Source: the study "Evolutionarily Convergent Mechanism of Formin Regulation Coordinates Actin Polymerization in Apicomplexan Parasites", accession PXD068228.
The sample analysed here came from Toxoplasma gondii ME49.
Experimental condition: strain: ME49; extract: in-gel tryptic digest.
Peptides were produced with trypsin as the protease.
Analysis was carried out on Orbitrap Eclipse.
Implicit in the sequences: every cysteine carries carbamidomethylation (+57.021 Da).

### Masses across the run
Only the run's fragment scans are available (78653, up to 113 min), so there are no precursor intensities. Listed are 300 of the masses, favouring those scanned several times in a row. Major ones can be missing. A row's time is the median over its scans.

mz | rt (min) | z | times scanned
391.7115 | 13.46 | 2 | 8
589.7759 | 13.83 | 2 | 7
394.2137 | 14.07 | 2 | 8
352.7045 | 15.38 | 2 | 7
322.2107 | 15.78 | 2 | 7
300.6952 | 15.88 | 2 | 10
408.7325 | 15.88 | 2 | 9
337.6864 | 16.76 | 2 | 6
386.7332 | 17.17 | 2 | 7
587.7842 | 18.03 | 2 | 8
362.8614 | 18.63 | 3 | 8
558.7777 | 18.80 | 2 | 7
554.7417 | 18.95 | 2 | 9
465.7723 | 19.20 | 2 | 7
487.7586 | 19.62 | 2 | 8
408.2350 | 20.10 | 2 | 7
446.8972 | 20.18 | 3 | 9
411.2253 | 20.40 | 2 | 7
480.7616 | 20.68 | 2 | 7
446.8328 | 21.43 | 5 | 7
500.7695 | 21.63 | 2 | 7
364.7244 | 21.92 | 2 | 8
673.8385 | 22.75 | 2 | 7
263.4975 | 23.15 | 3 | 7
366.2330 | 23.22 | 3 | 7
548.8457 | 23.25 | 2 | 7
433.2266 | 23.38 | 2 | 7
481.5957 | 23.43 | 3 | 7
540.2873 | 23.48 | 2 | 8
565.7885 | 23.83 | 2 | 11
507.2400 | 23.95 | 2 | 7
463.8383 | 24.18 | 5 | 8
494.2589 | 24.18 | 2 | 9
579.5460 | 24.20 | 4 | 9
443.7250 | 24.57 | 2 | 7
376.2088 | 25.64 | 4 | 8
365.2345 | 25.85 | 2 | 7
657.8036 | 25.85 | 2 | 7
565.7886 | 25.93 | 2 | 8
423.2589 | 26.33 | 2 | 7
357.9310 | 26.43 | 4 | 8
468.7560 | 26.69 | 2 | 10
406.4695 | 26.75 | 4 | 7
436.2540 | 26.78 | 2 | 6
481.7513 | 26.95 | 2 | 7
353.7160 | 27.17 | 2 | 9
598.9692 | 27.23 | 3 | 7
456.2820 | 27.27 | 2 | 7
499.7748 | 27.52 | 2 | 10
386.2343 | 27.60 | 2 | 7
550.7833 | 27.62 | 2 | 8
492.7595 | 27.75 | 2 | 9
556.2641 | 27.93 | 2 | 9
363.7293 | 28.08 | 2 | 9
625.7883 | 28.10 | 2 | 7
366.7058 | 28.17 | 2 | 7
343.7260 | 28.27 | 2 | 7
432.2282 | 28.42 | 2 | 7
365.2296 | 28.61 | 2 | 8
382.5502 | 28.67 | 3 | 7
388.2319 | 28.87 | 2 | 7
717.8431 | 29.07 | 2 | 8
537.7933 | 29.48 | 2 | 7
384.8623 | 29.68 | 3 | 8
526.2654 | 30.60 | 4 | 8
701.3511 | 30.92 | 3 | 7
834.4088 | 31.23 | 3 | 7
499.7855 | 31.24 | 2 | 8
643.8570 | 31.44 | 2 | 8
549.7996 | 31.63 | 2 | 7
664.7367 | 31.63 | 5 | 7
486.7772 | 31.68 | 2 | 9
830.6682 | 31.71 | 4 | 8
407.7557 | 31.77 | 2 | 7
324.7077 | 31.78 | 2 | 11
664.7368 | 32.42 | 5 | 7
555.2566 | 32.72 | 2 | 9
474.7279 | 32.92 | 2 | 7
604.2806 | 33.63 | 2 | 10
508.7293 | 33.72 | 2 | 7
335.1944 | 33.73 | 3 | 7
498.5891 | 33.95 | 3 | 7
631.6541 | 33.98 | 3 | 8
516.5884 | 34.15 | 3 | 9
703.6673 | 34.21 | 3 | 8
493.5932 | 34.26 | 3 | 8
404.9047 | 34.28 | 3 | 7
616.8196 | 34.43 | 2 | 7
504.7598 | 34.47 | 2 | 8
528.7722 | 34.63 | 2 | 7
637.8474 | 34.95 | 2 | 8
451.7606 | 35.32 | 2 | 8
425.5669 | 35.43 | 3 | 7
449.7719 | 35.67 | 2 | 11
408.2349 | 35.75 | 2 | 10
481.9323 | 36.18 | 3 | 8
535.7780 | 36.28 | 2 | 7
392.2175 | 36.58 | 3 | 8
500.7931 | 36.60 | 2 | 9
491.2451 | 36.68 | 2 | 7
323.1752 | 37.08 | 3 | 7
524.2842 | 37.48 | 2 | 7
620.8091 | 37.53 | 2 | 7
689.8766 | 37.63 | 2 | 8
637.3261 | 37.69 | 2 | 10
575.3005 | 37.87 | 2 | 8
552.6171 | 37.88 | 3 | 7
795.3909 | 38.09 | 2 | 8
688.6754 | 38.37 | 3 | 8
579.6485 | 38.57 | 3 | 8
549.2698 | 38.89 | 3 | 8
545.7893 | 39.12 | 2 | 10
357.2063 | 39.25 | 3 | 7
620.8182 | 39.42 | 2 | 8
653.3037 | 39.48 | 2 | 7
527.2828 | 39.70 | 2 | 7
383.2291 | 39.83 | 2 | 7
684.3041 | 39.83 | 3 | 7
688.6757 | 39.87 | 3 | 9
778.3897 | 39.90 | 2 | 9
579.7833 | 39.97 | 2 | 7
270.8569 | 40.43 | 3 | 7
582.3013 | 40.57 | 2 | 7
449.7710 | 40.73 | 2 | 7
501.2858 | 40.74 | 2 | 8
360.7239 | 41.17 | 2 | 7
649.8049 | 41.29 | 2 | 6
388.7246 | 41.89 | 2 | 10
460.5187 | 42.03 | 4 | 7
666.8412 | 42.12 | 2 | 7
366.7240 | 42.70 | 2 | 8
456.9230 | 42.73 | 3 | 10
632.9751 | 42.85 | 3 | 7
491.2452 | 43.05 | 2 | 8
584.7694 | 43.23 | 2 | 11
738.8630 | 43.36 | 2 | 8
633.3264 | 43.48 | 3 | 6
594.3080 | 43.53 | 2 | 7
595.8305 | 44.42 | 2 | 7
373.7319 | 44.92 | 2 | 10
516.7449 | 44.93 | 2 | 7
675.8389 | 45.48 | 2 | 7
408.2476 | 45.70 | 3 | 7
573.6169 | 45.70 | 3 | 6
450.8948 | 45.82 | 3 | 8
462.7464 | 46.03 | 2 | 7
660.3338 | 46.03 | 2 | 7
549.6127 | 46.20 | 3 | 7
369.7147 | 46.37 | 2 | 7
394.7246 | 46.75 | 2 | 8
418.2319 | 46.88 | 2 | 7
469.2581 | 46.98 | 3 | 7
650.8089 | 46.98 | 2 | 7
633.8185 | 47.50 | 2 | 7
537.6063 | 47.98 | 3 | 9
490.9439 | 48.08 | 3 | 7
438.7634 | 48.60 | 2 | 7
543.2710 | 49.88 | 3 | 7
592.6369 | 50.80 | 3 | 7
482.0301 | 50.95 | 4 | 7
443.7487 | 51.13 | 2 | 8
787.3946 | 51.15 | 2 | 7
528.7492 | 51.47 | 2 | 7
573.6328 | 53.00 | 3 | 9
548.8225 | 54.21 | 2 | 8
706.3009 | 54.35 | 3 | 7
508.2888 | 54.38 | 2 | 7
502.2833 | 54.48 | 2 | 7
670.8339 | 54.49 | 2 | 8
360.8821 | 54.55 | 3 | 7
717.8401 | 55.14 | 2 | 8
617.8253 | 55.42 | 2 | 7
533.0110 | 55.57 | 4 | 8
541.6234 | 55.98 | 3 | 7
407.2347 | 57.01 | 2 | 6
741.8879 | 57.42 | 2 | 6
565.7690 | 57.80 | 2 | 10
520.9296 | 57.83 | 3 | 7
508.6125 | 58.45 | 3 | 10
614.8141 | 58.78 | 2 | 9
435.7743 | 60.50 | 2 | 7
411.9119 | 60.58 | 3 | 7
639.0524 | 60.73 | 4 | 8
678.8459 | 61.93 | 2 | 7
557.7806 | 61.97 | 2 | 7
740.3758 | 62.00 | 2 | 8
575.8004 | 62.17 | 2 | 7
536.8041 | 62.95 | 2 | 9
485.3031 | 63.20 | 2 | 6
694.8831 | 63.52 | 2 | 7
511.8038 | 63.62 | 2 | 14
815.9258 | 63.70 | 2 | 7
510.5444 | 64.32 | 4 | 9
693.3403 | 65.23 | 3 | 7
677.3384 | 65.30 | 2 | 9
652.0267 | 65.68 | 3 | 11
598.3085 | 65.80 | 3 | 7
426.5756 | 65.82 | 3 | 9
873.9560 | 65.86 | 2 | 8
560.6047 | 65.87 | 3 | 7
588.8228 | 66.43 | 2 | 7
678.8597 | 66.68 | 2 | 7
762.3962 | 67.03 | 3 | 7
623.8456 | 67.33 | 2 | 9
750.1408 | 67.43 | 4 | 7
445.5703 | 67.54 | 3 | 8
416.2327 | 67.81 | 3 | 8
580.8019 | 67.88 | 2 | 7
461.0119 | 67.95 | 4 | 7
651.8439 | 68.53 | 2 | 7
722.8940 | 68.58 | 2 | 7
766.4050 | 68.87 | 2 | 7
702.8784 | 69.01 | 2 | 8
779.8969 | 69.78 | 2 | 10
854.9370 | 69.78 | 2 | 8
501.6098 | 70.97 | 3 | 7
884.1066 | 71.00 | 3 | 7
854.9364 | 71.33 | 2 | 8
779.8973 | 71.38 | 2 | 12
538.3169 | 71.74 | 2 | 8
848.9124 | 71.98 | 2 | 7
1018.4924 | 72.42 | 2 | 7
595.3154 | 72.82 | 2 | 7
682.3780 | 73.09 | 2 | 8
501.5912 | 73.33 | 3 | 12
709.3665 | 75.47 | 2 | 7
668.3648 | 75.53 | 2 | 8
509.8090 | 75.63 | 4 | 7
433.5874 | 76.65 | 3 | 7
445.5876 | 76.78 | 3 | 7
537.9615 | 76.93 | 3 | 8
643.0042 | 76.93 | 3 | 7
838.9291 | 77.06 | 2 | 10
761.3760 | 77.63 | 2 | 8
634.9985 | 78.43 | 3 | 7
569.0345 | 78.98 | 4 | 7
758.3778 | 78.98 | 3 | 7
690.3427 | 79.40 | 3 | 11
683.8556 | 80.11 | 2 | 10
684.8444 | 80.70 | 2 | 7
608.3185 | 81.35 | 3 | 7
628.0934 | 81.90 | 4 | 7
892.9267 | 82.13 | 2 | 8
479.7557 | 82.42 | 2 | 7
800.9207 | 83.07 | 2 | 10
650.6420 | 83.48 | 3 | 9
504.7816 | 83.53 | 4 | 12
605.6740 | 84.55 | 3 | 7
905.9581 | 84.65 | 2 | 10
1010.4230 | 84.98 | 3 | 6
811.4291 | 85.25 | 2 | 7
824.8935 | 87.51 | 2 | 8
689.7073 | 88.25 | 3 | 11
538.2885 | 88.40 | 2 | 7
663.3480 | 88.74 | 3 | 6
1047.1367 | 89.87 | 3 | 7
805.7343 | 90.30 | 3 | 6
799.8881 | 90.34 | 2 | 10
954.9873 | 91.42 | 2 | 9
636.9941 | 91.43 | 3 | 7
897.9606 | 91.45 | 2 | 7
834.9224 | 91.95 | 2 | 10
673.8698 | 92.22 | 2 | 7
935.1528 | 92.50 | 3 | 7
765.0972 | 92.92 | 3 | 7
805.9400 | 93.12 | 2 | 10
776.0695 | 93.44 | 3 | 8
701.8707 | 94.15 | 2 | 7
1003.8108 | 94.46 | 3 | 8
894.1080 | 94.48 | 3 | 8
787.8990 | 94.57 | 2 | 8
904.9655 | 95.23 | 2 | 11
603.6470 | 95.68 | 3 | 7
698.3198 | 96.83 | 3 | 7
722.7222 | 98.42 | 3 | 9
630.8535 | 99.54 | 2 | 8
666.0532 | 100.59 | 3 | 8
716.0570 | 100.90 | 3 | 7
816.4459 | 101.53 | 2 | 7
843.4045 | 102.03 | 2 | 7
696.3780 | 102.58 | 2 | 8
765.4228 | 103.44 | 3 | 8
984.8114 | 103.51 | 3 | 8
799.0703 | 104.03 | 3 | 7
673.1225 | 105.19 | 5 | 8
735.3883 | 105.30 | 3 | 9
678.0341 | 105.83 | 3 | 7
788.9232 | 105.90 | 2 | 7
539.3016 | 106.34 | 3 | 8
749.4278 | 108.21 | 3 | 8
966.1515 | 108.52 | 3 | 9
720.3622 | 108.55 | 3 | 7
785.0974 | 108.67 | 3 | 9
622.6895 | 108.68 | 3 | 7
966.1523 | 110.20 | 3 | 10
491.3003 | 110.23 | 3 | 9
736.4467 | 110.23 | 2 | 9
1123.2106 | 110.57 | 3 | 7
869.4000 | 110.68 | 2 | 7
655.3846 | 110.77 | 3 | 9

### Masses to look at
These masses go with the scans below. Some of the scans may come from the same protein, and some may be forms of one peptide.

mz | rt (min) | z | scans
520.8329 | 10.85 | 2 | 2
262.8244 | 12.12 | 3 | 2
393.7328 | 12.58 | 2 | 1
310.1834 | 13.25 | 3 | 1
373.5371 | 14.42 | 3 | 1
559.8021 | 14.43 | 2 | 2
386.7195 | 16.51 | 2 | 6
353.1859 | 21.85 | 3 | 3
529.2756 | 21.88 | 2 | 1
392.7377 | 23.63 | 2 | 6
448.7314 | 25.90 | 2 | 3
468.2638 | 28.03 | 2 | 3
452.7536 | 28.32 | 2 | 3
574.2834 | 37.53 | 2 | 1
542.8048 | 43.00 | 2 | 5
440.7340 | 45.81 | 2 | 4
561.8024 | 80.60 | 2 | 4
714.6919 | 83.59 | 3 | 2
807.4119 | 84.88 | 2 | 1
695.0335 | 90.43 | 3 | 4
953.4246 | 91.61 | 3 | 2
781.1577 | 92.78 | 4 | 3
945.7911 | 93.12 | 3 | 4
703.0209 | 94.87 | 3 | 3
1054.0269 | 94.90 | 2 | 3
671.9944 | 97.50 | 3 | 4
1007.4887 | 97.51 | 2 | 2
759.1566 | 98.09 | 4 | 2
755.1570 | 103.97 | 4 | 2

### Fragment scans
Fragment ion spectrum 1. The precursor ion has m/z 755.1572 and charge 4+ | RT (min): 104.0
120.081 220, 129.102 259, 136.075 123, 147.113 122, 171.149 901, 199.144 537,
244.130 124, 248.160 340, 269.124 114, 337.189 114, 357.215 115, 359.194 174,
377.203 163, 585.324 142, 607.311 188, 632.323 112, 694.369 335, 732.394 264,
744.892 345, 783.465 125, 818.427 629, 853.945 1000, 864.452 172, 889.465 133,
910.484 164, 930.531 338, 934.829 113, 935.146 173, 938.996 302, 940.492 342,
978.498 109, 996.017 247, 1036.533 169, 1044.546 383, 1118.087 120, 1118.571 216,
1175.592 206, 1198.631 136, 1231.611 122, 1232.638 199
Likeliest peptide: VVLDKLDFPNGLAFTPDRDAILMVETK
Confidence: confident
Close rivals: none found
Source protein: Strictosidine synthase subfamily protein (TGRH88_014320, A0A7J6KBD1)
Peak labels:
147.113,y1
248.160,y2
377.203,y3
607.311,y5
694.369,y12++
744.892,y13++
818.427,y14++
853.945,y15++
910.484,y16++
938.996,y17++
996.017,y18++
1044.546,y19++
1118.087,y20++
1175.592,y21++
864.452,y23+++
940.492,y25+++
199.144,b2
783.465,b7
930.531,b8
129.102,y1-H2O
359.194,y3-H2O
171.149,a2
244.130,int(DK)
269.124,int(PNG)
357.215,int(LDK)
120.081,immonium F

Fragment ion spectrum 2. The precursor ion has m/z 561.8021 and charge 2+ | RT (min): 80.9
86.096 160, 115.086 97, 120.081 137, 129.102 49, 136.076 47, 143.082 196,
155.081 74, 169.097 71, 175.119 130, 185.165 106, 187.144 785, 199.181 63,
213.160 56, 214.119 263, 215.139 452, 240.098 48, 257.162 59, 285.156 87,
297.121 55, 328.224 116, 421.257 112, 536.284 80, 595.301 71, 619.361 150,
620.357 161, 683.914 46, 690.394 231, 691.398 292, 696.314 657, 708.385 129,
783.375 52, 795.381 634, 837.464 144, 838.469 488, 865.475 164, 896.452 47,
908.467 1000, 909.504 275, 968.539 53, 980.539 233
Likeliest peptide: TLLVCDVFR
Confidence: confident
Close rivals: none found
Source protein: Strictosidine synthase subfamily protein (TGRH88_014320, A0A7J6KBD1)
Peak labels:
175.119,y1
421.257,y3
536.284,y4
696.314,y5
795.381,y6
908.467,y7
215.139,b2
328.224,b3
187.144,a2
185.165,int(LV-CO)
213.160,int(LV)
86.096,immonium L/I
120.081,immonium F
Probable second peptide in the scan: AAAAFASMLLR/2 at m/z 561.31, with b2 143.082, b3 214.119, b4 285.156, y5 619.361, y6 690.394, y7 837.464

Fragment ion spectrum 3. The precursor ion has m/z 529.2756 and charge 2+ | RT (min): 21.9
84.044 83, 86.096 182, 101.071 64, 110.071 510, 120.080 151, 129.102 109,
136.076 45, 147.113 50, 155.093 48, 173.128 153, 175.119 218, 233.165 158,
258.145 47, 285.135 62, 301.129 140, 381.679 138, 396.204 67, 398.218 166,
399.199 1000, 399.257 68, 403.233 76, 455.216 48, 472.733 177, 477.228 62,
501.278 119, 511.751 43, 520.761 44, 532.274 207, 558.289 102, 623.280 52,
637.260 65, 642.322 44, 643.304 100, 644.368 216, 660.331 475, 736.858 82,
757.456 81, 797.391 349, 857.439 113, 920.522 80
Likeliest peptide: LFHQELDR
Confidence: confident
Close rivals: none found
Source protein: Transmembrane protein (TGME49_247410, A0A125YRP2)
Peak labels:
175.119,y1
403.233,y3
532.274,y4
660.331,y5
797.391,y6
399.199,y6++
472.733,y7++
398.218,b3
642.322,y5-H2O
643.304,y5-NH3
233.165,a2
520.761,prec-NH3++
285.135,int(FH)
84.044,immonium E-H2O
86.096,immonium L/I
101.071,immonium Q
110.071,immonium H
120.080,immonium F

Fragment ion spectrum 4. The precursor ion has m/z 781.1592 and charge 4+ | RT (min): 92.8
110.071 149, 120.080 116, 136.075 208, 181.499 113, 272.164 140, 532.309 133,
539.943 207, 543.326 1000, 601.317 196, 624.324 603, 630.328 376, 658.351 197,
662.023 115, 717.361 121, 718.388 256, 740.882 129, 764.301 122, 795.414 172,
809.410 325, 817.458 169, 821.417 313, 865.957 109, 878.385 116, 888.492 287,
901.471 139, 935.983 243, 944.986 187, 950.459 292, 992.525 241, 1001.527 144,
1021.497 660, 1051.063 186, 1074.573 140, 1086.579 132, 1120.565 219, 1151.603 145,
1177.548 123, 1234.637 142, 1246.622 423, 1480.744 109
Likeliest peptide: LFHQELDRELAAGHIASLVAEYDPVATR
Confidence: fairly confident
Close rivals: none found
Source protein: Transmembrane protein (TGME49_247410, A0A125YRP2)
Peak labels:
543.326,y5
272.164,y5++
658.351,y6
821.417,y7
950.459,y8
1021.497,y9
1120.565,y10
1480.744,b13
740.882,b13++
809.410,b14++
539.943,b14+++
865.957,b15++
901.471,b16++
601.317,b16+++
944.986,b17++
630.328,b17+++
1001.527,b18++
1051.063,b19++
1086.579,b20++
935.983,b17-H2O++
992.525,b18-H2O++
110.071,immonium H
120.080,immonium F
136.075,immonium Y

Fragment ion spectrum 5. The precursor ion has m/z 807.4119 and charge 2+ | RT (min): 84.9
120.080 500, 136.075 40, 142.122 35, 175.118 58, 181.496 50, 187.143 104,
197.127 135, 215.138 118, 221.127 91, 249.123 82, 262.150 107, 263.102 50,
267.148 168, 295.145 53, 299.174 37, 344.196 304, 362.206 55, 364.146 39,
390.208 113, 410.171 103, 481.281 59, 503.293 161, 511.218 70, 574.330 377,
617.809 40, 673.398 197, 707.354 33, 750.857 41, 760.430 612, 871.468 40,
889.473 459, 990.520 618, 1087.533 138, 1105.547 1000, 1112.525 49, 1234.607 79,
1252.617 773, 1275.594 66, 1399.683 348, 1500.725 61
Likeliest peptide: LTFFDTESVALQSR
Confidence: confident
Close rivals: none found
Source protein: Transmembrane protein (TGME49_247410, A0A125YRP2)
Peak labels:
175.118,y1
262.150,y2
390.208,y3
503.293,y4
574.330,y5
673.398,y6
760.430,y7
889.473,y8
990.520,y9
1105.547,y10
1252.617,y11
1399.683,y12
1500.725,y13
215.138,b2
362.206,b3
871.468,y8-H2O
1087.533,y10-H2O
1234.607,y11-H2O
617.809,y11-H2O++
197.127,b2-H2O
344.196,b3-H2O
187.143,a2
221.127,int(TF-CO)
249.123,int(TF)
263.102,int(FD)
267.148,int(FF-CO)
295.145,int(FF)
410.171,int(FFD)
511.218,int(TFFD)
120.080,immonium F

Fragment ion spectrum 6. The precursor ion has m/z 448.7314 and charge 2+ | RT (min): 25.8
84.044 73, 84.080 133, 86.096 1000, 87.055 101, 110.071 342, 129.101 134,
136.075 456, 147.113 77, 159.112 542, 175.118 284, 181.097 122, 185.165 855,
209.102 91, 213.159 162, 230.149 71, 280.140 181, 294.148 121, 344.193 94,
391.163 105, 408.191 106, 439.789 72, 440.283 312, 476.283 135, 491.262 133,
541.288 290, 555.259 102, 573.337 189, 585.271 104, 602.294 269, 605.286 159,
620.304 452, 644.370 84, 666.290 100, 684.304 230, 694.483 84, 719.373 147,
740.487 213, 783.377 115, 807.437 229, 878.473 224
Likeliest peptide: LVEFNM[Oxidation]K
Confidence: confident
Close rivals: none found
Source protein: Strictosidine synthase subfamily protein (TGRH88_014320, A0A7J6KBD1)
Peak labels:
147.113,y1
294.148,y2
408.191,y3
555.259,y4
684.304,y5
783.377,y6
213.159,b2
129.101,y1-H2O
230.149,y2-CH4SO
344.193,y3-CH4SO
391.163,y3-NH3
491.262,y4-CH4SO
620.304,y5-CH4SO
666.290,y5-H2O
719.373,y6-CH4SO
185.165,a2
84.044,immonium E-H2O
84.080,immonium K-NH3
86.096,immonium L/I
87.055,immonium N
Probable second peptide in the scan: SVAAHAYAPSTLR/3 at m/z 448.57, with y1 175.118, y4 476.283, y5 573.337, y6 644.370, y7 807.437, y8 878.473

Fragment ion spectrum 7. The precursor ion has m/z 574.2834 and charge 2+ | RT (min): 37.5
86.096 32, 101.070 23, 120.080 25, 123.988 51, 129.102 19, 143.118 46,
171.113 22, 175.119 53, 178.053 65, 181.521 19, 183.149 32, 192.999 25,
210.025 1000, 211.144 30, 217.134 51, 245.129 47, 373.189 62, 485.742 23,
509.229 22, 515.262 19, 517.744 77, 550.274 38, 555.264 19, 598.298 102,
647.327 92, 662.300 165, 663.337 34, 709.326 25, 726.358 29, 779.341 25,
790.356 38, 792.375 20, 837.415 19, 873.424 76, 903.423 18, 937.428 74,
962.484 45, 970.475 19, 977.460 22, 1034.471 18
Likeliest peptide: LPFQPM[Oxidation]QDR
Confidence: confident
Close rivals: none found
Source protein: Transmembrane protein (TGME49_247410, A0A125YRP2)
Peak labels:
175.119,y1
662.300,y5
790.356,y6
937.428,y7
1034.471,y8
517.744,y8++
211.144,b2
598.298,y5-CH4SO
726.358,y6-CH4SO
873.424,y7-CH4SO
970.475,y8-CH4SO
485.742,y8-CH4SO++
509.229,y8-NH3++
183.149,a2
373.189,int(PFQ)
86.096,immonium L/I
101.070,immonium Q
120.080,immonium F

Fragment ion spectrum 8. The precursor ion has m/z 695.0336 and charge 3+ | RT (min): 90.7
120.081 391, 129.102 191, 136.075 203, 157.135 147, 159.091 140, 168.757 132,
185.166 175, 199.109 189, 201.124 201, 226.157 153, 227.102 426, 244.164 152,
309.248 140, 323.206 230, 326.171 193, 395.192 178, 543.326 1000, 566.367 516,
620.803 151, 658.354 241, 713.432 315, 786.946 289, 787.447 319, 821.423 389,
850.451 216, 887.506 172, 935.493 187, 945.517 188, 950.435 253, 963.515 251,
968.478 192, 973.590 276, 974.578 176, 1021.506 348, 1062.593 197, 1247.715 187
Compared with scan 4, the neutral mass is about 1038.53 Da lighter. Recurring here: scan 4's y5, y6, y7 and y9.
Likeliest peptide: ELAAGHIASLVAEYDPVATR
Confidence: fairly confident
Close rivals: none found
Source protein: Transmembrane protein (TGME49_247410, A0A125YRP2)
Peak labels:
543.326,y5
658.354,y6
821.423,y7
1021.506,y9
850.451,b9
963.515,b10
1062.593,b11
945.517,b10-H2O
136.075,immonium Y

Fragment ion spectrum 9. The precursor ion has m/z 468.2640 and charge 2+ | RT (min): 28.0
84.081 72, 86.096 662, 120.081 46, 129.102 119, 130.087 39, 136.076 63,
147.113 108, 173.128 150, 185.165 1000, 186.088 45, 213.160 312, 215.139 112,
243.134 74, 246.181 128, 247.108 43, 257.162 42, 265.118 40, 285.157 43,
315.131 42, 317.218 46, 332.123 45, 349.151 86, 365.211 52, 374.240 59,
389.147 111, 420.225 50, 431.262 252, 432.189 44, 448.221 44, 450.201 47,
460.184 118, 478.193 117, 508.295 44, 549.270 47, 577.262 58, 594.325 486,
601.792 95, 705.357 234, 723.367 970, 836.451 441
Likeliest peptide: VLEYGGAVK
Confidence: confident
Close rivals: none found
Source protein: Strictosidine synthase subfamily protein (TGRH88_014320, A0A7J6KBD1)
Peak labels:
147.113,y1
246.181,y2
317.218,y3
374.240,y4
431.262,y5
594.325,y6
723.367,y7
836.451,y8
213.160,b2
129.102,y1-H2O
130.087,y1-NH3
705.357,y7-H2O
185.165,a2
186.088,int(GGA)
215.139,int(LE-CO)
243.134,int(LE)
285.157,int(GGAV)
349.151,int(YGGA)
84.081,immonium K-NH3
86.096,immonium L/I
136.076,immonium Y

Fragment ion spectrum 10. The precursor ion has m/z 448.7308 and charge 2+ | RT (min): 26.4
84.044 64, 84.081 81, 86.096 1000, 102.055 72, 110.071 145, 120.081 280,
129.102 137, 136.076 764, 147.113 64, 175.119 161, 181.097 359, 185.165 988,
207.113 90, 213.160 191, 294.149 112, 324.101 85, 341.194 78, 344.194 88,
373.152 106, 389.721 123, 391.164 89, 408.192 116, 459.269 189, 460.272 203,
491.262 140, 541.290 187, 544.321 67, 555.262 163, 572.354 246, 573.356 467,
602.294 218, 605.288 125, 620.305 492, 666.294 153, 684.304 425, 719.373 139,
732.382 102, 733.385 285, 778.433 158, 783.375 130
Same precursor as scan 6. Recurring here: that scan's b2, y1, y2, y3, y4, y5 and y6.
Likeliest peptide: LVEFNM[Oxidation]K
Confidence: confident
Close rivals: none found
Source protein: Strictosidine synthase subfamily protein (TGRH88_014320, A0A7J6KBD1)
Peak labels:
147.113,y1
294.149,y2
408.192,y3
555.262,y4
684.304,y5
783.375,y6
213.160,b2
129.102,y1-H2O
344.194,y3-CH4SO
391.164,y3-NH3
491.262,y4-CH4SO
620.305,y5-CH4SO
666.294,y5-H2O
719.373,y6-CH4SO
185.165,a2
84.044,immonium E-H2O
84.081,immonium K-NH3
86.096,immonium L/I
102.055,immonium E
120.081,immonium F

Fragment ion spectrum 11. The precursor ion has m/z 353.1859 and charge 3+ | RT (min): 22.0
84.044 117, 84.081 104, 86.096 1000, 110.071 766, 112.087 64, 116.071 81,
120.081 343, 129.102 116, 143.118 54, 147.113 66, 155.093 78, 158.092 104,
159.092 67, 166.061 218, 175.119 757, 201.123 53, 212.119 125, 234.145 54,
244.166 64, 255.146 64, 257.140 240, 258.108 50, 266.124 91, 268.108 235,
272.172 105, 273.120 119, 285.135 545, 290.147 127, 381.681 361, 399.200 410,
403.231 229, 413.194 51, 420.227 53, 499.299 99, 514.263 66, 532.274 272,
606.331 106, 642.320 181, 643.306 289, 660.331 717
The same neutral mass as scan 3, in a different charge state and at about the same time. Recurring here: that scan's y1, y3, y4, y5 and y6++.
Likeliest peptide: LFHQELDR
Confidence: confident
Close rivals: none found
Source protein: Transmembrane protein (TGME49_247410, A0A125YRP2)
Peak labels:
175.119,y1
290.147,y2
403.231,y3
532.274,y4
660.331,y5
399.200,y6++
158.092,y1-NH3
273.120,y2-NH3
514.263,y4-H2O
642.320,y5-H2O
643.306,y5-NH3
257.140,int(FH-CO)
258.108,int(QE)
266.124,int(HQ)
285.135,int(FH)
413.194,int(FHQ)
84.044,immonium E-H2O
86.096,immonium L/I
110.071,immonium H
112.087,immonium R-NH3
120.081,immonium F

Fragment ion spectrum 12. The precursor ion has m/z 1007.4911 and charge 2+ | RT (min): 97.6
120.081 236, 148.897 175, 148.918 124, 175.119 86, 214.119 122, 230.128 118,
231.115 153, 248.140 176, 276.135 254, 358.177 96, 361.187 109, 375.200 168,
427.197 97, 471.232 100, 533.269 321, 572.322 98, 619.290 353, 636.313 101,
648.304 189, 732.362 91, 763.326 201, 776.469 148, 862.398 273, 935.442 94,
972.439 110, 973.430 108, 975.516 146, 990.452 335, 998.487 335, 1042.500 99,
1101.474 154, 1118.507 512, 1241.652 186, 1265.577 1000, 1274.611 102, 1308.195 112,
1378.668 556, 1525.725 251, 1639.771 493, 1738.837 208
Likeliest peptide: QFVNFLFQQVDDSEAAR
Confidence: confident
Close rivals: none found
Source protein: Strictosidine synthase subfamily protein (TGRH88_014320, A0A7J6KBD1)
Peak labels:
175.119,y1
533.269,y5
648.304,y6
763.326,y7
862.398,y8
990.452,y9
1118.507,y10
1265.577,y11
1378.668,y12
1525.725,y13
1639.771,y14
1738.837,y15
276.135,b2
375.200,b3
636.313,b5
972.439,y9-H2O
973.430,y9-NH3
1101.474,y10-NH3
358.177,b3-NH3
471.232,b4-H2O
619.290,b5-NH3
732.362,b6-NH3
248.140,a2
998.487,prec-H2O++
214.119,int(VN)
361.187,int(FVN)
120.081,immonium F

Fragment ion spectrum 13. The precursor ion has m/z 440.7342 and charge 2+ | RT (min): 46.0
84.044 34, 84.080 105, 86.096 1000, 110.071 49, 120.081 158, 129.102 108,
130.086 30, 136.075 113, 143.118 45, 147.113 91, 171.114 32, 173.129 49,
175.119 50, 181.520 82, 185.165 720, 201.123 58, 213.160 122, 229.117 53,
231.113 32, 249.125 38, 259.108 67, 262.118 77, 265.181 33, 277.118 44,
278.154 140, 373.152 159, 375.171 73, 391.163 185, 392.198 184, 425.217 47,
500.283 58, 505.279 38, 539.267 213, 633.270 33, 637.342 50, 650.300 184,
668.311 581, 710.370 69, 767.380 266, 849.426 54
Against scan 10, the neutral mass is about 15.99 Da lighter. Recurring here: that scan's b2 and y1. Moved by the same mass: scan 10's y2 to 278.154, y3 to 392.198, y4 to 539.267, y5 to 668.311, y6 to 767.380.
Likeliest peptide: LVEFNMK
Confidence: confident
Close rivals: none found
Source protein: Strictosidine synthase subfamily protein (TGRH88_014320, A0A7J6KBD1)
Peak labels:
147.113,y1
278.154,y2
392.198,y3
539.267,y4
668.311,y5
767.380,y6
213.160,b2
129.102,y1-H2O
130.086,y1-NH3
375.171,y3-NH3
650.300,y5-H2O
185.165,a2
201.123,int(VE-CO)
229.117,int(VE)
249.125,int(EF-CO)
259.108,int(EF-H2O)
262.118,int(FN)
277.118,int(EF)
373.152,int(EFN-H2O)
391.163,int(EFN)
84.044,immonium E-H2O
84.080,immonium K-NH3
86.096,immonium L/I
120.081,immonium F

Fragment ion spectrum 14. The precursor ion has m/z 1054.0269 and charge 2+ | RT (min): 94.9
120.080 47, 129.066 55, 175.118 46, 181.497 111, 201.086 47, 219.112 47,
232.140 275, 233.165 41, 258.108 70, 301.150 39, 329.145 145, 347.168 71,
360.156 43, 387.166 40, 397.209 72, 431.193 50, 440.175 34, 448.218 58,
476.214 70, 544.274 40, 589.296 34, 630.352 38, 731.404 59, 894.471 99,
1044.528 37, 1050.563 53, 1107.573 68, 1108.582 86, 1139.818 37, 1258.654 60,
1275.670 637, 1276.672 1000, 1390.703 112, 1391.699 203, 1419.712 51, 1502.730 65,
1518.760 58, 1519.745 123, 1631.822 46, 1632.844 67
Likeliest peptide: GAEAFLQDPAGGVYTGLIDGR
Confidence: confident
Close rivals: none found
Source protein: Strictosidine synthase subfamily protein (TGRH88_014320, A0A7J6KBD1)
Peak labels:
175.118,y1
232.140,y2
347.168,y3
630.352,y6
731.404,y7
894.471,y8
1050.563,y10
1107.573,y11
1275.670,y13
1390.703,y14
1518.760,y15
1631.822,y16
129.066,b2
258.108,b3
329.145,b4
476.214,b5
589.296,b6
1258.654,y13-NH3
301.150,a4
448.218,a5
201.086,int(AE)
219.112,int(AF)
120.080,immonium F
1108.582,y11 isotope

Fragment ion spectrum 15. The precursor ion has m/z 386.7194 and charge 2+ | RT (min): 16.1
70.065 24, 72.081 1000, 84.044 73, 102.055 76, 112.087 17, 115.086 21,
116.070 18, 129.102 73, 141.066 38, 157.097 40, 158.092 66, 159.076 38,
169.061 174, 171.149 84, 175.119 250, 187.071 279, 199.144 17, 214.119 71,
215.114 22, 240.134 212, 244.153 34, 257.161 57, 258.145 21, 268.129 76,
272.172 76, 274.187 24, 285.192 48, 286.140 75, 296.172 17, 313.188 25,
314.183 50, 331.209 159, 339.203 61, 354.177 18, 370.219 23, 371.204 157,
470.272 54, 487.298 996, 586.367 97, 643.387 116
Likeliest peptide: EGVVGGVR
Confidence: confident
Close rivals: none found
Source protein: Rhoptry protein ROP1 (TGRH88_049170, A0A7J6JXY5)
Peak labels:
175.119,y1
274.187,y2
331.209,y3
487.298,y5
244.153,y5++
586.367,y6
643.387,y7
187.071,b2
286.140,b3
158.092,y1-NH3
257.161,y2-NH3
314.183,y3-NH3
370.219,y4-H2O
371.204,y4-NH3
470.272,y5-NH3
169.061,b2-H2O
268.129,b3-H2O
102.055,a1
159.076,a2
258.145,a3
129.102,int(GV-CO)
157.097,int(GV)
171.149,int(VV-CO)
199.144,int(VV)
214.119,int(VGG)
313.188,int(GVVG)
72.081,immonium V
84.044,immonium E-H2O
112.087,immonium R-NH3

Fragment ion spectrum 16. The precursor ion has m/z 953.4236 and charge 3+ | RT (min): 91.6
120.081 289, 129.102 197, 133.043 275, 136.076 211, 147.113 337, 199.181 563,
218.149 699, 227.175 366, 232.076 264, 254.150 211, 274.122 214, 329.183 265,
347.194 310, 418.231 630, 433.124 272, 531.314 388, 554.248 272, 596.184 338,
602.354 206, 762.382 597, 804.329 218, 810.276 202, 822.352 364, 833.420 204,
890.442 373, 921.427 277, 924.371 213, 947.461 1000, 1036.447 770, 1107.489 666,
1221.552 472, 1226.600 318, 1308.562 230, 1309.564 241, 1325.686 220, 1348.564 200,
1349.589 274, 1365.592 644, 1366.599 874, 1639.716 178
Likeliest peptide: LLSDDDYVDIACLGSNCGGACALAEAK
Confidence: confident
Close rivals: none found
Source protein: Strictosidine synthase subfamily protein (TGRH88_014320, A0A7J6KBD1)
Peak labels:
147.113,y1
218.149,y2
347.194,y3
418.231,y4
531.314,y5
602.354,y6
762.382,y7
833.420,y8
890.442,y9
947.461,y10
1107.489,y11
554.248,y11++
1221.552,y12
1308.562,y13
1365.592,y14
227.175,b2
822.352,b7
921.427,b8
1036.447,b9
129.102,y1-H2O
329.183,y3-H2O
1348.564,y14-NH3
804.329,b7-H2O
199.181,a2
232.076,int(AC)
274.122,int(CL)
133.043,immonium C(cam)
136.076,immonium Y
1309.564,y13 isotope
1366.599,y14 isotope

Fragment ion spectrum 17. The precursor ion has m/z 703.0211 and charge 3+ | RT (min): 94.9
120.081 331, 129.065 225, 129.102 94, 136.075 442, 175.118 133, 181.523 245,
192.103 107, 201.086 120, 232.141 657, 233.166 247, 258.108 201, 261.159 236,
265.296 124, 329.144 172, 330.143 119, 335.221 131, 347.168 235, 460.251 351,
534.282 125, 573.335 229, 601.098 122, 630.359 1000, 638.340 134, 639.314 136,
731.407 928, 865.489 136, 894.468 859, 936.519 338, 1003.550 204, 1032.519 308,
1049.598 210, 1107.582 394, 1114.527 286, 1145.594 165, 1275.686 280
The same neutral mass as scan 14, in a different charge state and at about the same time. Recurring here: scan 14's b4, y1, y2, y3, y6, y7, y8 and y11.
Likeliest peptide: GAEAFLQDPAGGVYTGLIDGR
Confidence: confident
Close rivals: none found
Source protein: Strictosidine synthase subfamily protein (TGRH88_014320, A0A7J6KBD1)
Peak labels:
175.118,y1
232.141,y2
347.168,y3
460.251,y4
573.335,y5
630.359,y6
731.407,y7
894.468,y8
1107.582,y11
638.340,y13++
129.065,b2
258.108,b3
329.144,b4
1114.527,b12
330.143,y3-NH3
201.086,int(AE)
233.166,int(FL-CO)
261.159,int(FL)
120.081,immonium F
136.075,immonium Y

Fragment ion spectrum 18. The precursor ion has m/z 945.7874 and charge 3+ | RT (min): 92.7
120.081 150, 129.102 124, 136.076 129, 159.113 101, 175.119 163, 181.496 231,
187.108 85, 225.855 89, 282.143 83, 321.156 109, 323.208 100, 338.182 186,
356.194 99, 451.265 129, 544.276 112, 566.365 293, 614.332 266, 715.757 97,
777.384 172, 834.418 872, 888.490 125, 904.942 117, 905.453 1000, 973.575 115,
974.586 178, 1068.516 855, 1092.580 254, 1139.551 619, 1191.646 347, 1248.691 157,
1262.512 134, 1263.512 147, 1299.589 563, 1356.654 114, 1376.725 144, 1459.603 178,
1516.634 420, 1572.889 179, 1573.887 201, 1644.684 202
Likeliest peptide: GPSVPHSILFGVGAGCCAYAGYYLYR
Confidence: confident
Close rivals: none found
Source protein: Transmembrane protein (TGME49_247410, A0A125YRP2)
Peak labels:
175.119,y1
338.182,y2
451.265,y3
614.332,y4
777.384,y5
834.418,y6
905.453,y7
1068.516,y8
1139.551,y9
1299.589,y10
1459.603,y11
1516.634,y12
1644.684,y14
888.490,b9
1092.580,b11
1191.646,b12
1248.691,b13
1376.725,b15
321.156,y2-NH3
159.113,int(SV-CO)
187.108,int(SV)
120.081,immonium F
136.076,immonium Y

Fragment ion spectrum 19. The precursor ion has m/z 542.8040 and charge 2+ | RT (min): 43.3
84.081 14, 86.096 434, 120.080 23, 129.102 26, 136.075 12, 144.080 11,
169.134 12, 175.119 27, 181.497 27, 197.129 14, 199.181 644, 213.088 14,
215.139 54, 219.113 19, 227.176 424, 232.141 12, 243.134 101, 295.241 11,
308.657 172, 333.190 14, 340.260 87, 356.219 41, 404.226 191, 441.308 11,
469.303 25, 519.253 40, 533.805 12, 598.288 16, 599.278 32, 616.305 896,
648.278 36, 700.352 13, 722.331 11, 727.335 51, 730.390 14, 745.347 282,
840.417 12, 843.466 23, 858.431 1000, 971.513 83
Likeliest peptide: IILEPDATGR
Confidence: confident
Close rivals: none found
Source protein: Strictosidine synthase subfamily protein (TGRH88_014320, A0A7J6KBD1)
Peak labels:
175.119,y1
232.141,y2
333.190,y3
404.226,y4
519.253,y5
616.305,y6
308.657,y6++
745.347,y7
858.431,y8
971.513,y9
227.176,b2
340.260,b3
469.303,b4
599.278,y6-NH3
727.335,y7-H2O
840.417,y8-H2O
199.181,a2
441.308,a4
213.088,int(PD)
215.139,int(LE-CO)
243.134,int(LE)
356.219,int(ILE)
86.096,immonium L/I

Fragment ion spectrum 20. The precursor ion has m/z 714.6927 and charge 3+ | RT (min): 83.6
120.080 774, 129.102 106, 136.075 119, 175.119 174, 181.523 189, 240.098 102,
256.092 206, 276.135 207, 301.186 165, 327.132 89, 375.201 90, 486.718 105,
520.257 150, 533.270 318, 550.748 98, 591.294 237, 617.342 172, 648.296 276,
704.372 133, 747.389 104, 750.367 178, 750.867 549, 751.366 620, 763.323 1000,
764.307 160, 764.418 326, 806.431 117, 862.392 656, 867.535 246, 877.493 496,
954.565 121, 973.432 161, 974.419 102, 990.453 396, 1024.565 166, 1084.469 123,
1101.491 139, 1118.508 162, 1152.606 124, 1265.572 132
Against scan 12, the neutral mass is about 128.09 Da heavier. Recurring here: that scan's y1, y5, y6, y7, y8, y9, y10 and y11. Shifted by that mass: that scan's b5 to 764.418 (b6 here).
Likeliest peptide: KQFVNFLFQQVDDSEAAR
Confidence: confident
Close rivals: none found
Source protein: Strictosidine synthase subfamily protein (TGRH88_014320, A0A7J6KBD1)
Peak labels:
175.119,y1
533.270,y5
648.296,y6
763.323,y7
862.392,y8
990.453,y9
1118.508,y10
1265.572,y11
617.342,b5
764.418,b6
877.493,b7
1024.565,b8
973.432,y9-NH3
486.718,y9-H2O++
1101.491,y10-NH3
550.748,y10-H2O++
120.080,b2-H2O++
747.389,b6-NH3
276.135,int(QF)
375.201,int(QFV)

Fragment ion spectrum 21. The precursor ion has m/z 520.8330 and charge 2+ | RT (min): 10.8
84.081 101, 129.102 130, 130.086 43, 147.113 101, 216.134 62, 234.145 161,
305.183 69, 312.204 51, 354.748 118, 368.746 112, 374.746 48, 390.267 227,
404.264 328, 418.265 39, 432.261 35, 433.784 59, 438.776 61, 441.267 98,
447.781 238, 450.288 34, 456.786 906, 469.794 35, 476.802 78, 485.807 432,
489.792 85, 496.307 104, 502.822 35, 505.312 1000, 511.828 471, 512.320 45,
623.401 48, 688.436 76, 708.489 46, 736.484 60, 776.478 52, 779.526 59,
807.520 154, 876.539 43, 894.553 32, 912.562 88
Likeliest peptide: none found

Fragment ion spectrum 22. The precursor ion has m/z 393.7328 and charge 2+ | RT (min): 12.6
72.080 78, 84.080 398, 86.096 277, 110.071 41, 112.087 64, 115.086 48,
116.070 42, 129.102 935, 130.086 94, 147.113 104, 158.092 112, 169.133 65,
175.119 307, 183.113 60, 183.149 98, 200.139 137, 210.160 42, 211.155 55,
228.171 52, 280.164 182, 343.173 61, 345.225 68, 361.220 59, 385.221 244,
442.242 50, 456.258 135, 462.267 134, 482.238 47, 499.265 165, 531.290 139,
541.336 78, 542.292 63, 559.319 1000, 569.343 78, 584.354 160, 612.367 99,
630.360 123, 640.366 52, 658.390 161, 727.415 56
Likeliest peptide: RVGEGLR
Confidence: confident
Close rivals: none found
Source protein: Rhoptry protein ROP1 (TGRH88_049170, A0A7J6JXY5)
Peak labels:
175.119,y1
345.225,y3
531.290,y5
630.360,y6
442.242,b4
499.265,b5
158.092,y1-NH3
456.258,y4-H2O
482.238,b5-NH3
385.221,prec-NH3++
72.080,immonium V
86.096,immonium L/I
112.087,immonium R-NH3

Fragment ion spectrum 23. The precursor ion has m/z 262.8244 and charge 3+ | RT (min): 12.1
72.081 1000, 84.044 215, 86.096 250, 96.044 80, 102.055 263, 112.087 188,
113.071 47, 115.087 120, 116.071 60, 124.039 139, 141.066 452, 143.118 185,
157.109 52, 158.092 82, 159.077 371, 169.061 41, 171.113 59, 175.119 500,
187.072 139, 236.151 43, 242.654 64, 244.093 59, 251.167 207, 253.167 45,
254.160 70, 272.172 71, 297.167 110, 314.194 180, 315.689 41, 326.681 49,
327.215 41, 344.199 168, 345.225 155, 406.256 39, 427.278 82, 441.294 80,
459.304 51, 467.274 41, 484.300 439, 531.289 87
Likeliest peptide: VGEGLRR
Confidence: leaning
Close rivals: none found
Source protein: Rhoptry protein ROP1 (TGRH88_049170, A0A7J6JXY5), if the peptide is right
Peak labels:
175.119,y1
251.167,y4++
315.689,y5++
344.199,y6++
157.109,y1-H2O
158.092,y1-NH3
314.194,y2-NH3
427.278,y3-NH3
484.300,y4-NH3
242.654,y4-NH3++
143.118,int(GL-CO)
159.077,int(GE-CO)
169.061,int(GE-H2O)
171.113,int(GL)
187.072,int(GE)
244.093,int(GEG)
327.215,int(GLR)
72.081,immonium V
84.044,immonium E-H2O
86.096,immonium L/I
102.055,immonium E
112.087,immonium R-NH3

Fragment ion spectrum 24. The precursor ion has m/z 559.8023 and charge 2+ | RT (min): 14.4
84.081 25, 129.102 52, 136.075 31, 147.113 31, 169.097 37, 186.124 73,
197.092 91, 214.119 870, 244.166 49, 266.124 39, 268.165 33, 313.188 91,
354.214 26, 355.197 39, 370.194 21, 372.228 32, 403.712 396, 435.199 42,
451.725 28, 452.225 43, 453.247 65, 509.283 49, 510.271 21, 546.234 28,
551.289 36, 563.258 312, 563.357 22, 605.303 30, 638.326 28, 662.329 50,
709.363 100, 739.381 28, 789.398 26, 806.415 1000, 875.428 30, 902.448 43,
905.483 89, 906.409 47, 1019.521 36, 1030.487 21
Likeliest peptide: VNVPAEHQPK
Confidence: confident
Close rivals: none found
Source protein: Strictosidine synthase subfamily protein (TGRH88_014320, A0A7J6KBD1)
Peak labels:
147.113,y1
244.166,y2
372.228,y3
509.283,y4
638.326,y5
709.363,y6
806.415,y7
403.712,y7++
905.483,y8
453.247,y8++
1019.521,y9
510.271,y9++
214.119,b2
313.188,b3
875.428,b8
129.102,y1-H2O
354.214,y3-H2O
355.197,y3-NH3
789.398,y7-NH3
197.092,b2-NH3
186.124,a2
551.289,prec-NH3++
169.097,int(PA)
266.124,int(HQ)
268.165,int(VPA)
435.199,int(PAEH)
563.258,int(PAEHQ)
84.081,immonium K-NH3

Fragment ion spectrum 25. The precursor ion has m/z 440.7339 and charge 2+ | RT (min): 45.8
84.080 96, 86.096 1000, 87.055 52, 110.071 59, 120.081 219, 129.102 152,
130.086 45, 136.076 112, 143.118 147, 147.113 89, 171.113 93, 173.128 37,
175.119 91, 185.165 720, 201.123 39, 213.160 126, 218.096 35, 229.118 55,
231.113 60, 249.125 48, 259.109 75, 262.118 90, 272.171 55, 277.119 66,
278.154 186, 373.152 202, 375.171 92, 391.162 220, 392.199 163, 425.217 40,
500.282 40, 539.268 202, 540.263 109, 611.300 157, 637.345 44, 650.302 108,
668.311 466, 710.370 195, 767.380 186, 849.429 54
Same precursor as scan 13 and at about the same time. Recurring here: that scan's b2, y1, y2, y3, y4, y5 and y6.
Likeliest peptide: LVEFNMK
Confidence: confident
Close rivals: none found
Source protein: Strictosidine synthase subfamily protein (TGRH88_014320, A0A7J6KBD1)
Peak labels:
147.113,y1
278.154,y2
392.199,y3
539.268,y4
668.311,y5
767.380,y6
213.160,b2
129.102,y1-H2O
130.086,y1-NH3
375.171,y3-NH3
650.302,y5-H2O
185.165,a2
201.123,int(VE-CO)
229.118,int(VE)
249.125,int(EF-CO)
259.109,int(EF-H2O)
262.118,int(FN)
277.119,int(EF)
373.152,int(EFN-H2O)
391.162,int(EFN)
84.080,immonium K-NH3
86.096,immonium L/I
87.055,immonium N
120.081,immonium F

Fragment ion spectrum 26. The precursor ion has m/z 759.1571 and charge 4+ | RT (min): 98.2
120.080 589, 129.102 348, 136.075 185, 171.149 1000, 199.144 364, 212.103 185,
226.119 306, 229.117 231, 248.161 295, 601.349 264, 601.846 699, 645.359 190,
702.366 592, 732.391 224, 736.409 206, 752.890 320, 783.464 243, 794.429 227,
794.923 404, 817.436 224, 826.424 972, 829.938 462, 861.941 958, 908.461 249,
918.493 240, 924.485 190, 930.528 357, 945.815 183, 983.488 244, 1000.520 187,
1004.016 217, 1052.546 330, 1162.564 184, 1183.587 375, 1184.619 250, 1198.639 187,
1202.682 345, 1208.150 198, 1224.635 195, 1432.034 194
Against scan 1, this peptide measures about 16.00 Da heavier. Shared peaks include that scan's b2, b7, b8 and y2. Shifted by that mass, divided by the ion's charge: scan 1's y12++ to 702.366, y13++ to 752.890, y14++ to 826.424, y15++ to 861.941, y16++ to 918.493.
Likeliest peptide: VVLDKLDFPNGLAFTPDRDAILM[Oxidation]VETK
Confidence: fairly confident
Close rivals: none found
Source protein: Strictosidine synthase subfamily protein (TGRH88_014320, A0A7J6KBD1)
Peak labels:
248.161,y2
702.366,y12++
752.890,y13++
826.424,y14++
861.941,y15++
918.493,y16++
1004.016,y18++
1052.546,y19++
1183.587,y21++
945.815,y25+++
199.144,b2
783.464,b7
930.528,b8
1198.639,b11
129.102,y1-H2O
794.429,y14-CH4SO++
829.938,y15-CH4SO++
171.149,a2
212.103,int(PN)
229.117,int(LD)
120.080,immonium F

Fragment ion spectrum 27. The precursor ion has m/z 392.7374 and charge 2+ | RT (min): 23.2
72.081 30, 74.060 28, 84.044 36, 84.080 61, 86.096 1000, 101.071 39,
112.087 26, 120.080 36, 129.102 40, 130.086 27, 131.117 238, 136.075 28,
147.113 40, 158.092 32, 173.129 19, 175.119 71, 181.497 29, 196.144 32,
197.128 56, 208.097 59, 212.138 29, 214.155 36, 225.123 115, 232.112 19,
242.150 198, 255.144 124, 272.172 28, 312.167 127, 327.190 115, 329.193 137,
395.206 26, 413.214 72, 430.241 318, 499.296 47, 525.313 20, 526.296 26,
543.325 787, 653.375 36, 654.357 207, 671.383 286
Likeliest peptide: IQITGPR
Confidence: confident
Close rivals: none found
Source protein: Strictosidine synthase subfamily protein (TGRH88_014320, A0A7J6KBD1)
Peak labels:
175.119,y1
272.172,y2
329.193,y3
430.241,y4
543.325,y5
671.383,y6
242.150,b2
158.092,y1-NH3
255.144,y2-NH3
312.167,y3-NH3
413.214,y4-NH3
525.313,y5-H2O
526.296,y5-NH3
653.375,y6-H2O
654.357,y6-NH3
327.190,y6-H2O++
225.123,b2-NH3
214.155,a2
74.060,immonium T
84.044,immonium Q-NH3
86.096,immonium L/I
101.071,immonium Q
112.087,immonium R-NH3

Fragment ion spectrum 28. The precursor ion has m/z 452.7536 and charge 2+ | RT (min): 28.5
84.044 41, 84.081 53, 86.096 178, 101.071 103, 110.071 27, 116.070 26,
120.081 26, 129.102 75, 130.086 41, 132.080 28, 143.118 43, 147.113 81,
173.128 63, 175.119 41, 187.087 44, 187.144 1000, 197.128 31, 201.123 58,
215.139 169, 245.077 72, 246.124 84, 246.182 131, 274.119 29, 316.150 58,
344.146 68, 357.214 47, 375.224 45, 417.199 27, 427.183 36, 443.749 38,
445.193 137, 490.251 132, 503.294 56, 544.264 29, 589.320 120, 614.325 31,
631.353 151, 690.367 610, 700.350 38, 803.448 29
Likeliest peptide: TLTVDEVK
Confidence: confident
Close rivals: none found
Source protein: Strictosidine synthase subfamily protein (TGRH88_014320, A0A7J6KBD1)
Peak labels:
147.113,y1
246.182,y2
375.224,y3
490.251,y4
589.320,y5
690.367,y6
803.448,y7
215.139,b2
129.102,y1-H2O
130.086,y1-NH3
357.214,y3-H2O
197.128,b2-H2O
187.144,a2
443.749,prec-H2O++
173.128,int(TV-CO)
201.123,int(TV)
245.077,int(DE)
316.150,int(TVD)
344.146,int(VDE)
445.193,int(TVDE)
84.044,immonium E-H2O
84.081,immonium K-NH3
86.096,immonium L/I

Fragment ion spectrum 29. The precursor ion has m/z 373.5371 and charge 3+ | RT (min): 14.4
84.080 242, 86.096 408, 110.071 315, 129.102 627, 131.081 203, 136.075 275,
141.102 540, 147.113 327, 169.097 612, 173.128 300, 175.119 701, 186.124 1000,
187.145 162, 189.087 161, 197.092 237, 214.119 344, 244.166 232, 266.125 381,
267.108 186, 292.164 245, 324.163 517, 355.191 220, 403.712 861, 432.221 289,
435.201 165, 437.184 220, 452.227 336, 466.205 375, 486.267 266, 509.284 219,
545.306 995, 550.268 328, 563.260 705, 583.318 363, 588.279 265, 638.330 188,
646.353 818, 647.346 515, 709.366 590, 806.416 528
Same neutral mass as scan 24, at another charge and at about the same time. Shared peaks include that scan's b2, y1, y2, y4, y5, y6, y7 and y7++.
Likeliest peptide: VNVPAEHQPK
Confidence: confident
Close rivals: none found
Source protein: Strictosidine synthase subfamily protein (TGRH88_014320, A0A7J6KBD1)
Peak labels:
147.113,y1
244.166,y2
509.284,y4
638.330,y5
709.366,y6
355.191,y6++
806.416,y7
403.712,y7++
214.119,b2
129.102,y1-H2O
197.092,b2-NH3
186.124,a2
435.201,int(PAEH)
466.205,int(AEHQ)
563.260,int(PAEHQ)
84.080,immonium K-NH3
110.071,immonium H

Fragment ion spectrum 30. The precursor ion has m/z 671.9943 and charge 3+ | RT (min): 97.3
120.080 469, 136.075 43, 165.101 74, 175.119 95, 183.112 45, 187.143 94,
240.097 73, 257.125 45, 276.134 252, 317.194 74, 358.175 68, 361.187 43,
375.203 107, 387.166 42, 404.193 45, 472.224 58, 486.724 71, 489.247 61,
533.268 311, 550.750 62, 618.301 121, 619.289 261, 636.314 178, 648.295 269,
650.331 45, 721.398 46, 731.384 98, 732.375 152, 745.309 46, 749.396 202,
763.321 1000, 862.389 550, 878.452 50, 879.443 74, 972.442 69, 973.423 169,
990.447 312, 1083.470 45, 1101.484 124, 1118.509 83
The same neutral mass as scan 12, in a different charge state and at about the same time. Shared peaks include scan 12's b5, y1, y5, y6, y7, y8, y9 and y10.
Likeliest peptide: QFVNFLFQQVDDSEAAR
Confidence: confident
Close rivals: none found
Source protein: Strictosidine synthase subfamily protein (TGRH88_014320, A0A7J6KBD1)
Peak labels:
175.119,y1
317.194,y3
533.268,y5
648.295,y6
763.321,y7
862.389,y8
990.447,y9
1118.509,y10
276.134,b2
375.203,b3
489.247,b4
636.314,b5
749.396,b6
745.309,y7-H2O
972.442,y9-H2O
973.423,y9-NH3
486.724,y9-H2O++
1101.484,y10-NH3
550.750,y10-H2O++
358.175,b3-NH3
472.224,b4-NH3
618.301,b5-H2O
619.289,b5-NH3
731.384,b6-H2O
732.375,b6-NH3
878.452,b7-H2O
879.443,b7-NH3
721.398,a6
257.125,int(QQ)
361.187,int(FVN)
404.193,int(FQQ)
120.080,immonium F

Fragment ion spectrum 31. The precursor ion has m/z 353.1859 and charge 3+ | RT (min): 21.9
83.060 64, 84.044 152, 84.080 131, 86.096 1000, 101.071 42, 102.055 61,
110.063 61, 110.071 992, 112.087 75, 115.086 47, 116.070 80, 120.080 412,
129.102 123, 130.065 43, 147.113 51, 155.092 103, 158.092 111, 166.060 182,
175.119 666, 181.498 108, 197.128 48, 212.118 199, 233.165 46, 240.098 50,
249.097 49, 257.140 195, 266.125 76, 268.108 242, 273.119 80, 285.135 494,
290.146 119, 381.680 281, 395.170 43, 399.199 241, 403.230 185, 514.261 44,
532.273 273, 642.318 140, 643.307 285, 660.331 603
The same precursor as scan 11 and at about the same time. Recurring here: that scan's y1, y2, y3, y4, y5 and y6++.
Likeliest peptide: LFHQELDR
Confidence: confident
Close rivals: none found
Source protein: Transmembrane protein (TGME49_247410, A0A125YRP2)
Peak labels:
175.119,y1
290.146,y2
403.230,y3
532.273,y4
660.331,y5
399.199,y6++
158.092,y1-NH3
273.119,y2-NH3
514.261,y4-H2O
642.318,y5-H2O
643.307,y5-NH3
233.165,a2
257.140,int(FH-CO)
266.125,int(HQ)
285.135,int(FH)
395.170,int(HQE)
84.044,immonium E-H2O
86.096,immonium L/I
101.071,immonium Q
102.055,immonium E
110.071,immonium H
112.087,immonium R-NH3
120.080,immonium F

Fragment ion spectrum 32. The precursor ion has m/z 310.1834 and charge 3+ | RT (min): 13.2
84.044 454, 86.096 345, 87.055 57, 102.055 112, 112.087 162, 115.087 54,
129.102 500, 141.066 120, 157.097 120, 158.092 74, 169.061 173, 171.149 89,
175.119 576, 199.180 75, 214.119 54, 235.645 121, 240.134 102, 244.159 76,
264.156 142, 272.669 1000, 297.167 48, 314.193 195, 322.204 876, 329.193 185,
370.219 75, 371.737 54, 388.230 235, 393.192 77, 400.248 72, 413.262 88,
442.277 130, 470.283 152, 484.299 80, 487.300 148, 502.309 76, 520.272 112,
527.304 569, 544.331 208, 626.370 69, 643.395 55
Against scan 15, this peptide measures about 156.10 Da heavier. Recurring here: that scan's y1. Shifted by that mass, divided by the ion's charge: scan 15's y5 to 643.395 (y6 here), y5++ to 322.204 (y6++ here).
Likeliest peptide: EGVVGGVRR
Confidence: confident
Close rivals: none found
Source protein: Rhoptry protein ROP1 (TGRH88_049170, A0A7J6JXY5)
Peak labels:
175.119,y1
244.159,y4++
544.331,y5
272.669,y5++
643.395,y6
322.204,y6++
371.737,y7++
400.248,y8++
158.092,y1-NH3
314.193,y2-NH3
413.262,y3-NH3
470.283,y4-NH3
235.645,y4-NH3++
527.304,y5-NH3
264.156,y5-NH3++
626.370,y6-NH3
169.061,b2-H2O
102.055,a1
129.102,int(GV-CO)
157.097,int(GV)
214.119,int(VGG)
370.219,int(GGVR)
84.044,immonium E-H2O
112.087,immonium R-NH3

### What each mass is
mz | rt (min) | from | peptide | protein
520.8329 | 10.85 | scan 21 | not assigned | -
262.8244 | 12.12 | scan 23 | VGEGLRR (uncertain) | Rhoptry protein ROP1 (A0A7J6JXY5), if the peptide is right
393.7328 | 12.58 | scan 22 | RVGEGLR | Rhoptry protein ROP1 (A0A7J6JXY5)
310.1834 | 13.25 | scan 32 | EGVVGGVRR | Rhoptry protein ROP1 (A0A7J6JXY5)
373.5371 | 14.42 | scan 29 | VNVPAEHQPK | Strictosidine synthase subfamily protein (A0A7J6KBD1)
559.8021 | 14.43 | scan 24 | VNVPAEHQPK | Strictosidine synthase subfamily protein (A0A7J6KBD1)
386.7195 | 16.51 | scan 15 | EGVVGGVR | Rhoptry protein ROP1 (A0A7J6JXY5)
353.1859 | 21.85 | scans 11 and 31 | LFHQELDR | Transmembrane protein (A0A125YRP2)
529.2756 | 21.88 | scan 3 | LFHQELDR | Transmembrane protein (A0A125YRP2)
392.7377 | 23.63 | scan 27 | IQITGPR | Strictosidine synthase subfamily protein (A0A7J6KBD1)
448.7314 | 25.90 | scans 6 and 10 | LVEFNM[Oxidation]K | Strictosidine synthase subfamily protein (A0A7J6KBD1)
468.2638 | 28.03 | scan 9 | VLEYGGAVK | Strictosidine synthase subfamily protein (A0A7J6KBD1)
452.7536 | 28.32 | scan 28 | TLTVDEVK | Strictosidine synthase subfamily protein (A0A7J6KBD1)
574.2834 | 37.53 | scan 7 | LPFQPM[Oxidation]QDR | Transmembrane protein (A0A125YRP2)
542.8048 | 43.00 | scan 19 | IILEPDATGR | Strictosidine synthase subfamily protein (A0A7J6KBD1)
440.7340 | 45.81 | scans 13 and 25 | LVEFNMK | Strictosidine synthase subfamily protein (A0A7J6KBD1)
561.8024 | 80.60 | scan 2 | TLLVCDVFR | Strictosidine synthase subfamily protein (A0A7J6KBD1)
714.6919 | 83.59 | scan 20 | KQFVNFLFQQVDDSEAAR | Strictosidine synthase subfamily protein (A0A7J6KBD1)
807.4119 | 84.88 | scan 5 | LTFFDTESVALQSR | Transmembrane protein (A0A125YRP2)
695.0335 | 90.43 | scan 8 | ELAAGHIASLVAEYDPVATR | Transmembrane protein (A0A125YRP2)
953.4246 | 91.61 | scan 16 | LLSDDDYVDIACLGSNCGGACALAEAK | Strictosidine synthase subfamily protein (A0A7J6KBD1)
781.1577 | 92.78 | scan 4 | LFHQELDRELAAGHIASLVAEYDPVATR | Transmembrane protein (A0A125YRP2)
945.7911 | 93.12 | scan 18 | GPSVPHSILFGVGAGCCAYAGYYLYR | Transmembrane protein (A0A125YRP2)
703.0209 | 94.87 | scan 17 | GAEAFLQDPAGGVYTGLIDGR | Strictosidine synthase subfamily protein (A0A7J6KBD1)
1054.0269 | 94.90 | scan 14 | GAEAFLQDPAGGVYTGLIDGR | Strictosidine synthase subfamily protein (A0A7J6KBD1)
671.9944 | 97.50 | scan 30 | QFVNFLFQQVDDSEAAR | Strictosidine synthase subfamily protein (A0A7J6KBD1)
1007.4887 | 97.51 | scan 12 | QFVNFLFQQVDDSEAAR | Strictosidine synthase subfamily protein (A0A7J6KBD1)
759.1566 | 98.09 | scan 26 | VVLDKLDFPNGLAFTPDRDAILM[Oxidation]VETK | Strictosidine synthase subfamily protein (A0A7J6KBD1)
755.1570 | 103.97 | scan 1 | VVLDKLDFPNGLAFTPDRDAILMVETK | Strictosidine synthase subfamily protein (A0A7J6KBD1)

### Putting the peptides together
- Scans 1, 2, 6, 9, 10, 12, 13, 14, 16, 17, 19, 20, 24, 25, 26, 27, 28, 29 and 30: 12 peptides of Strictosidine synthase subfamily protein (TGRH88_014320, A0A7J6KBD1). These scans cover residues 27-44, 52-89, 93-119, 153-161, 166-175, 225-241, 247-273 and 280-286 of its 456 residues.
- Scans 3, 4, 5, 7, 8, 11, 18 and 31: 6 peptides of Transmembrane protein (TGME49_247410, A0A125YRP2). These scans cover residues 36-61, 65-78 and 87-123 of its 126 residues.
- Scans 15, 22 and 32: 3 peptides of Rhoptry protein ROP1 (TGRH88_049170, A0A7J6JXY5). These scans cover residues 327-335 and 346-352 of its 424 residues. Scan 23 may belong here too.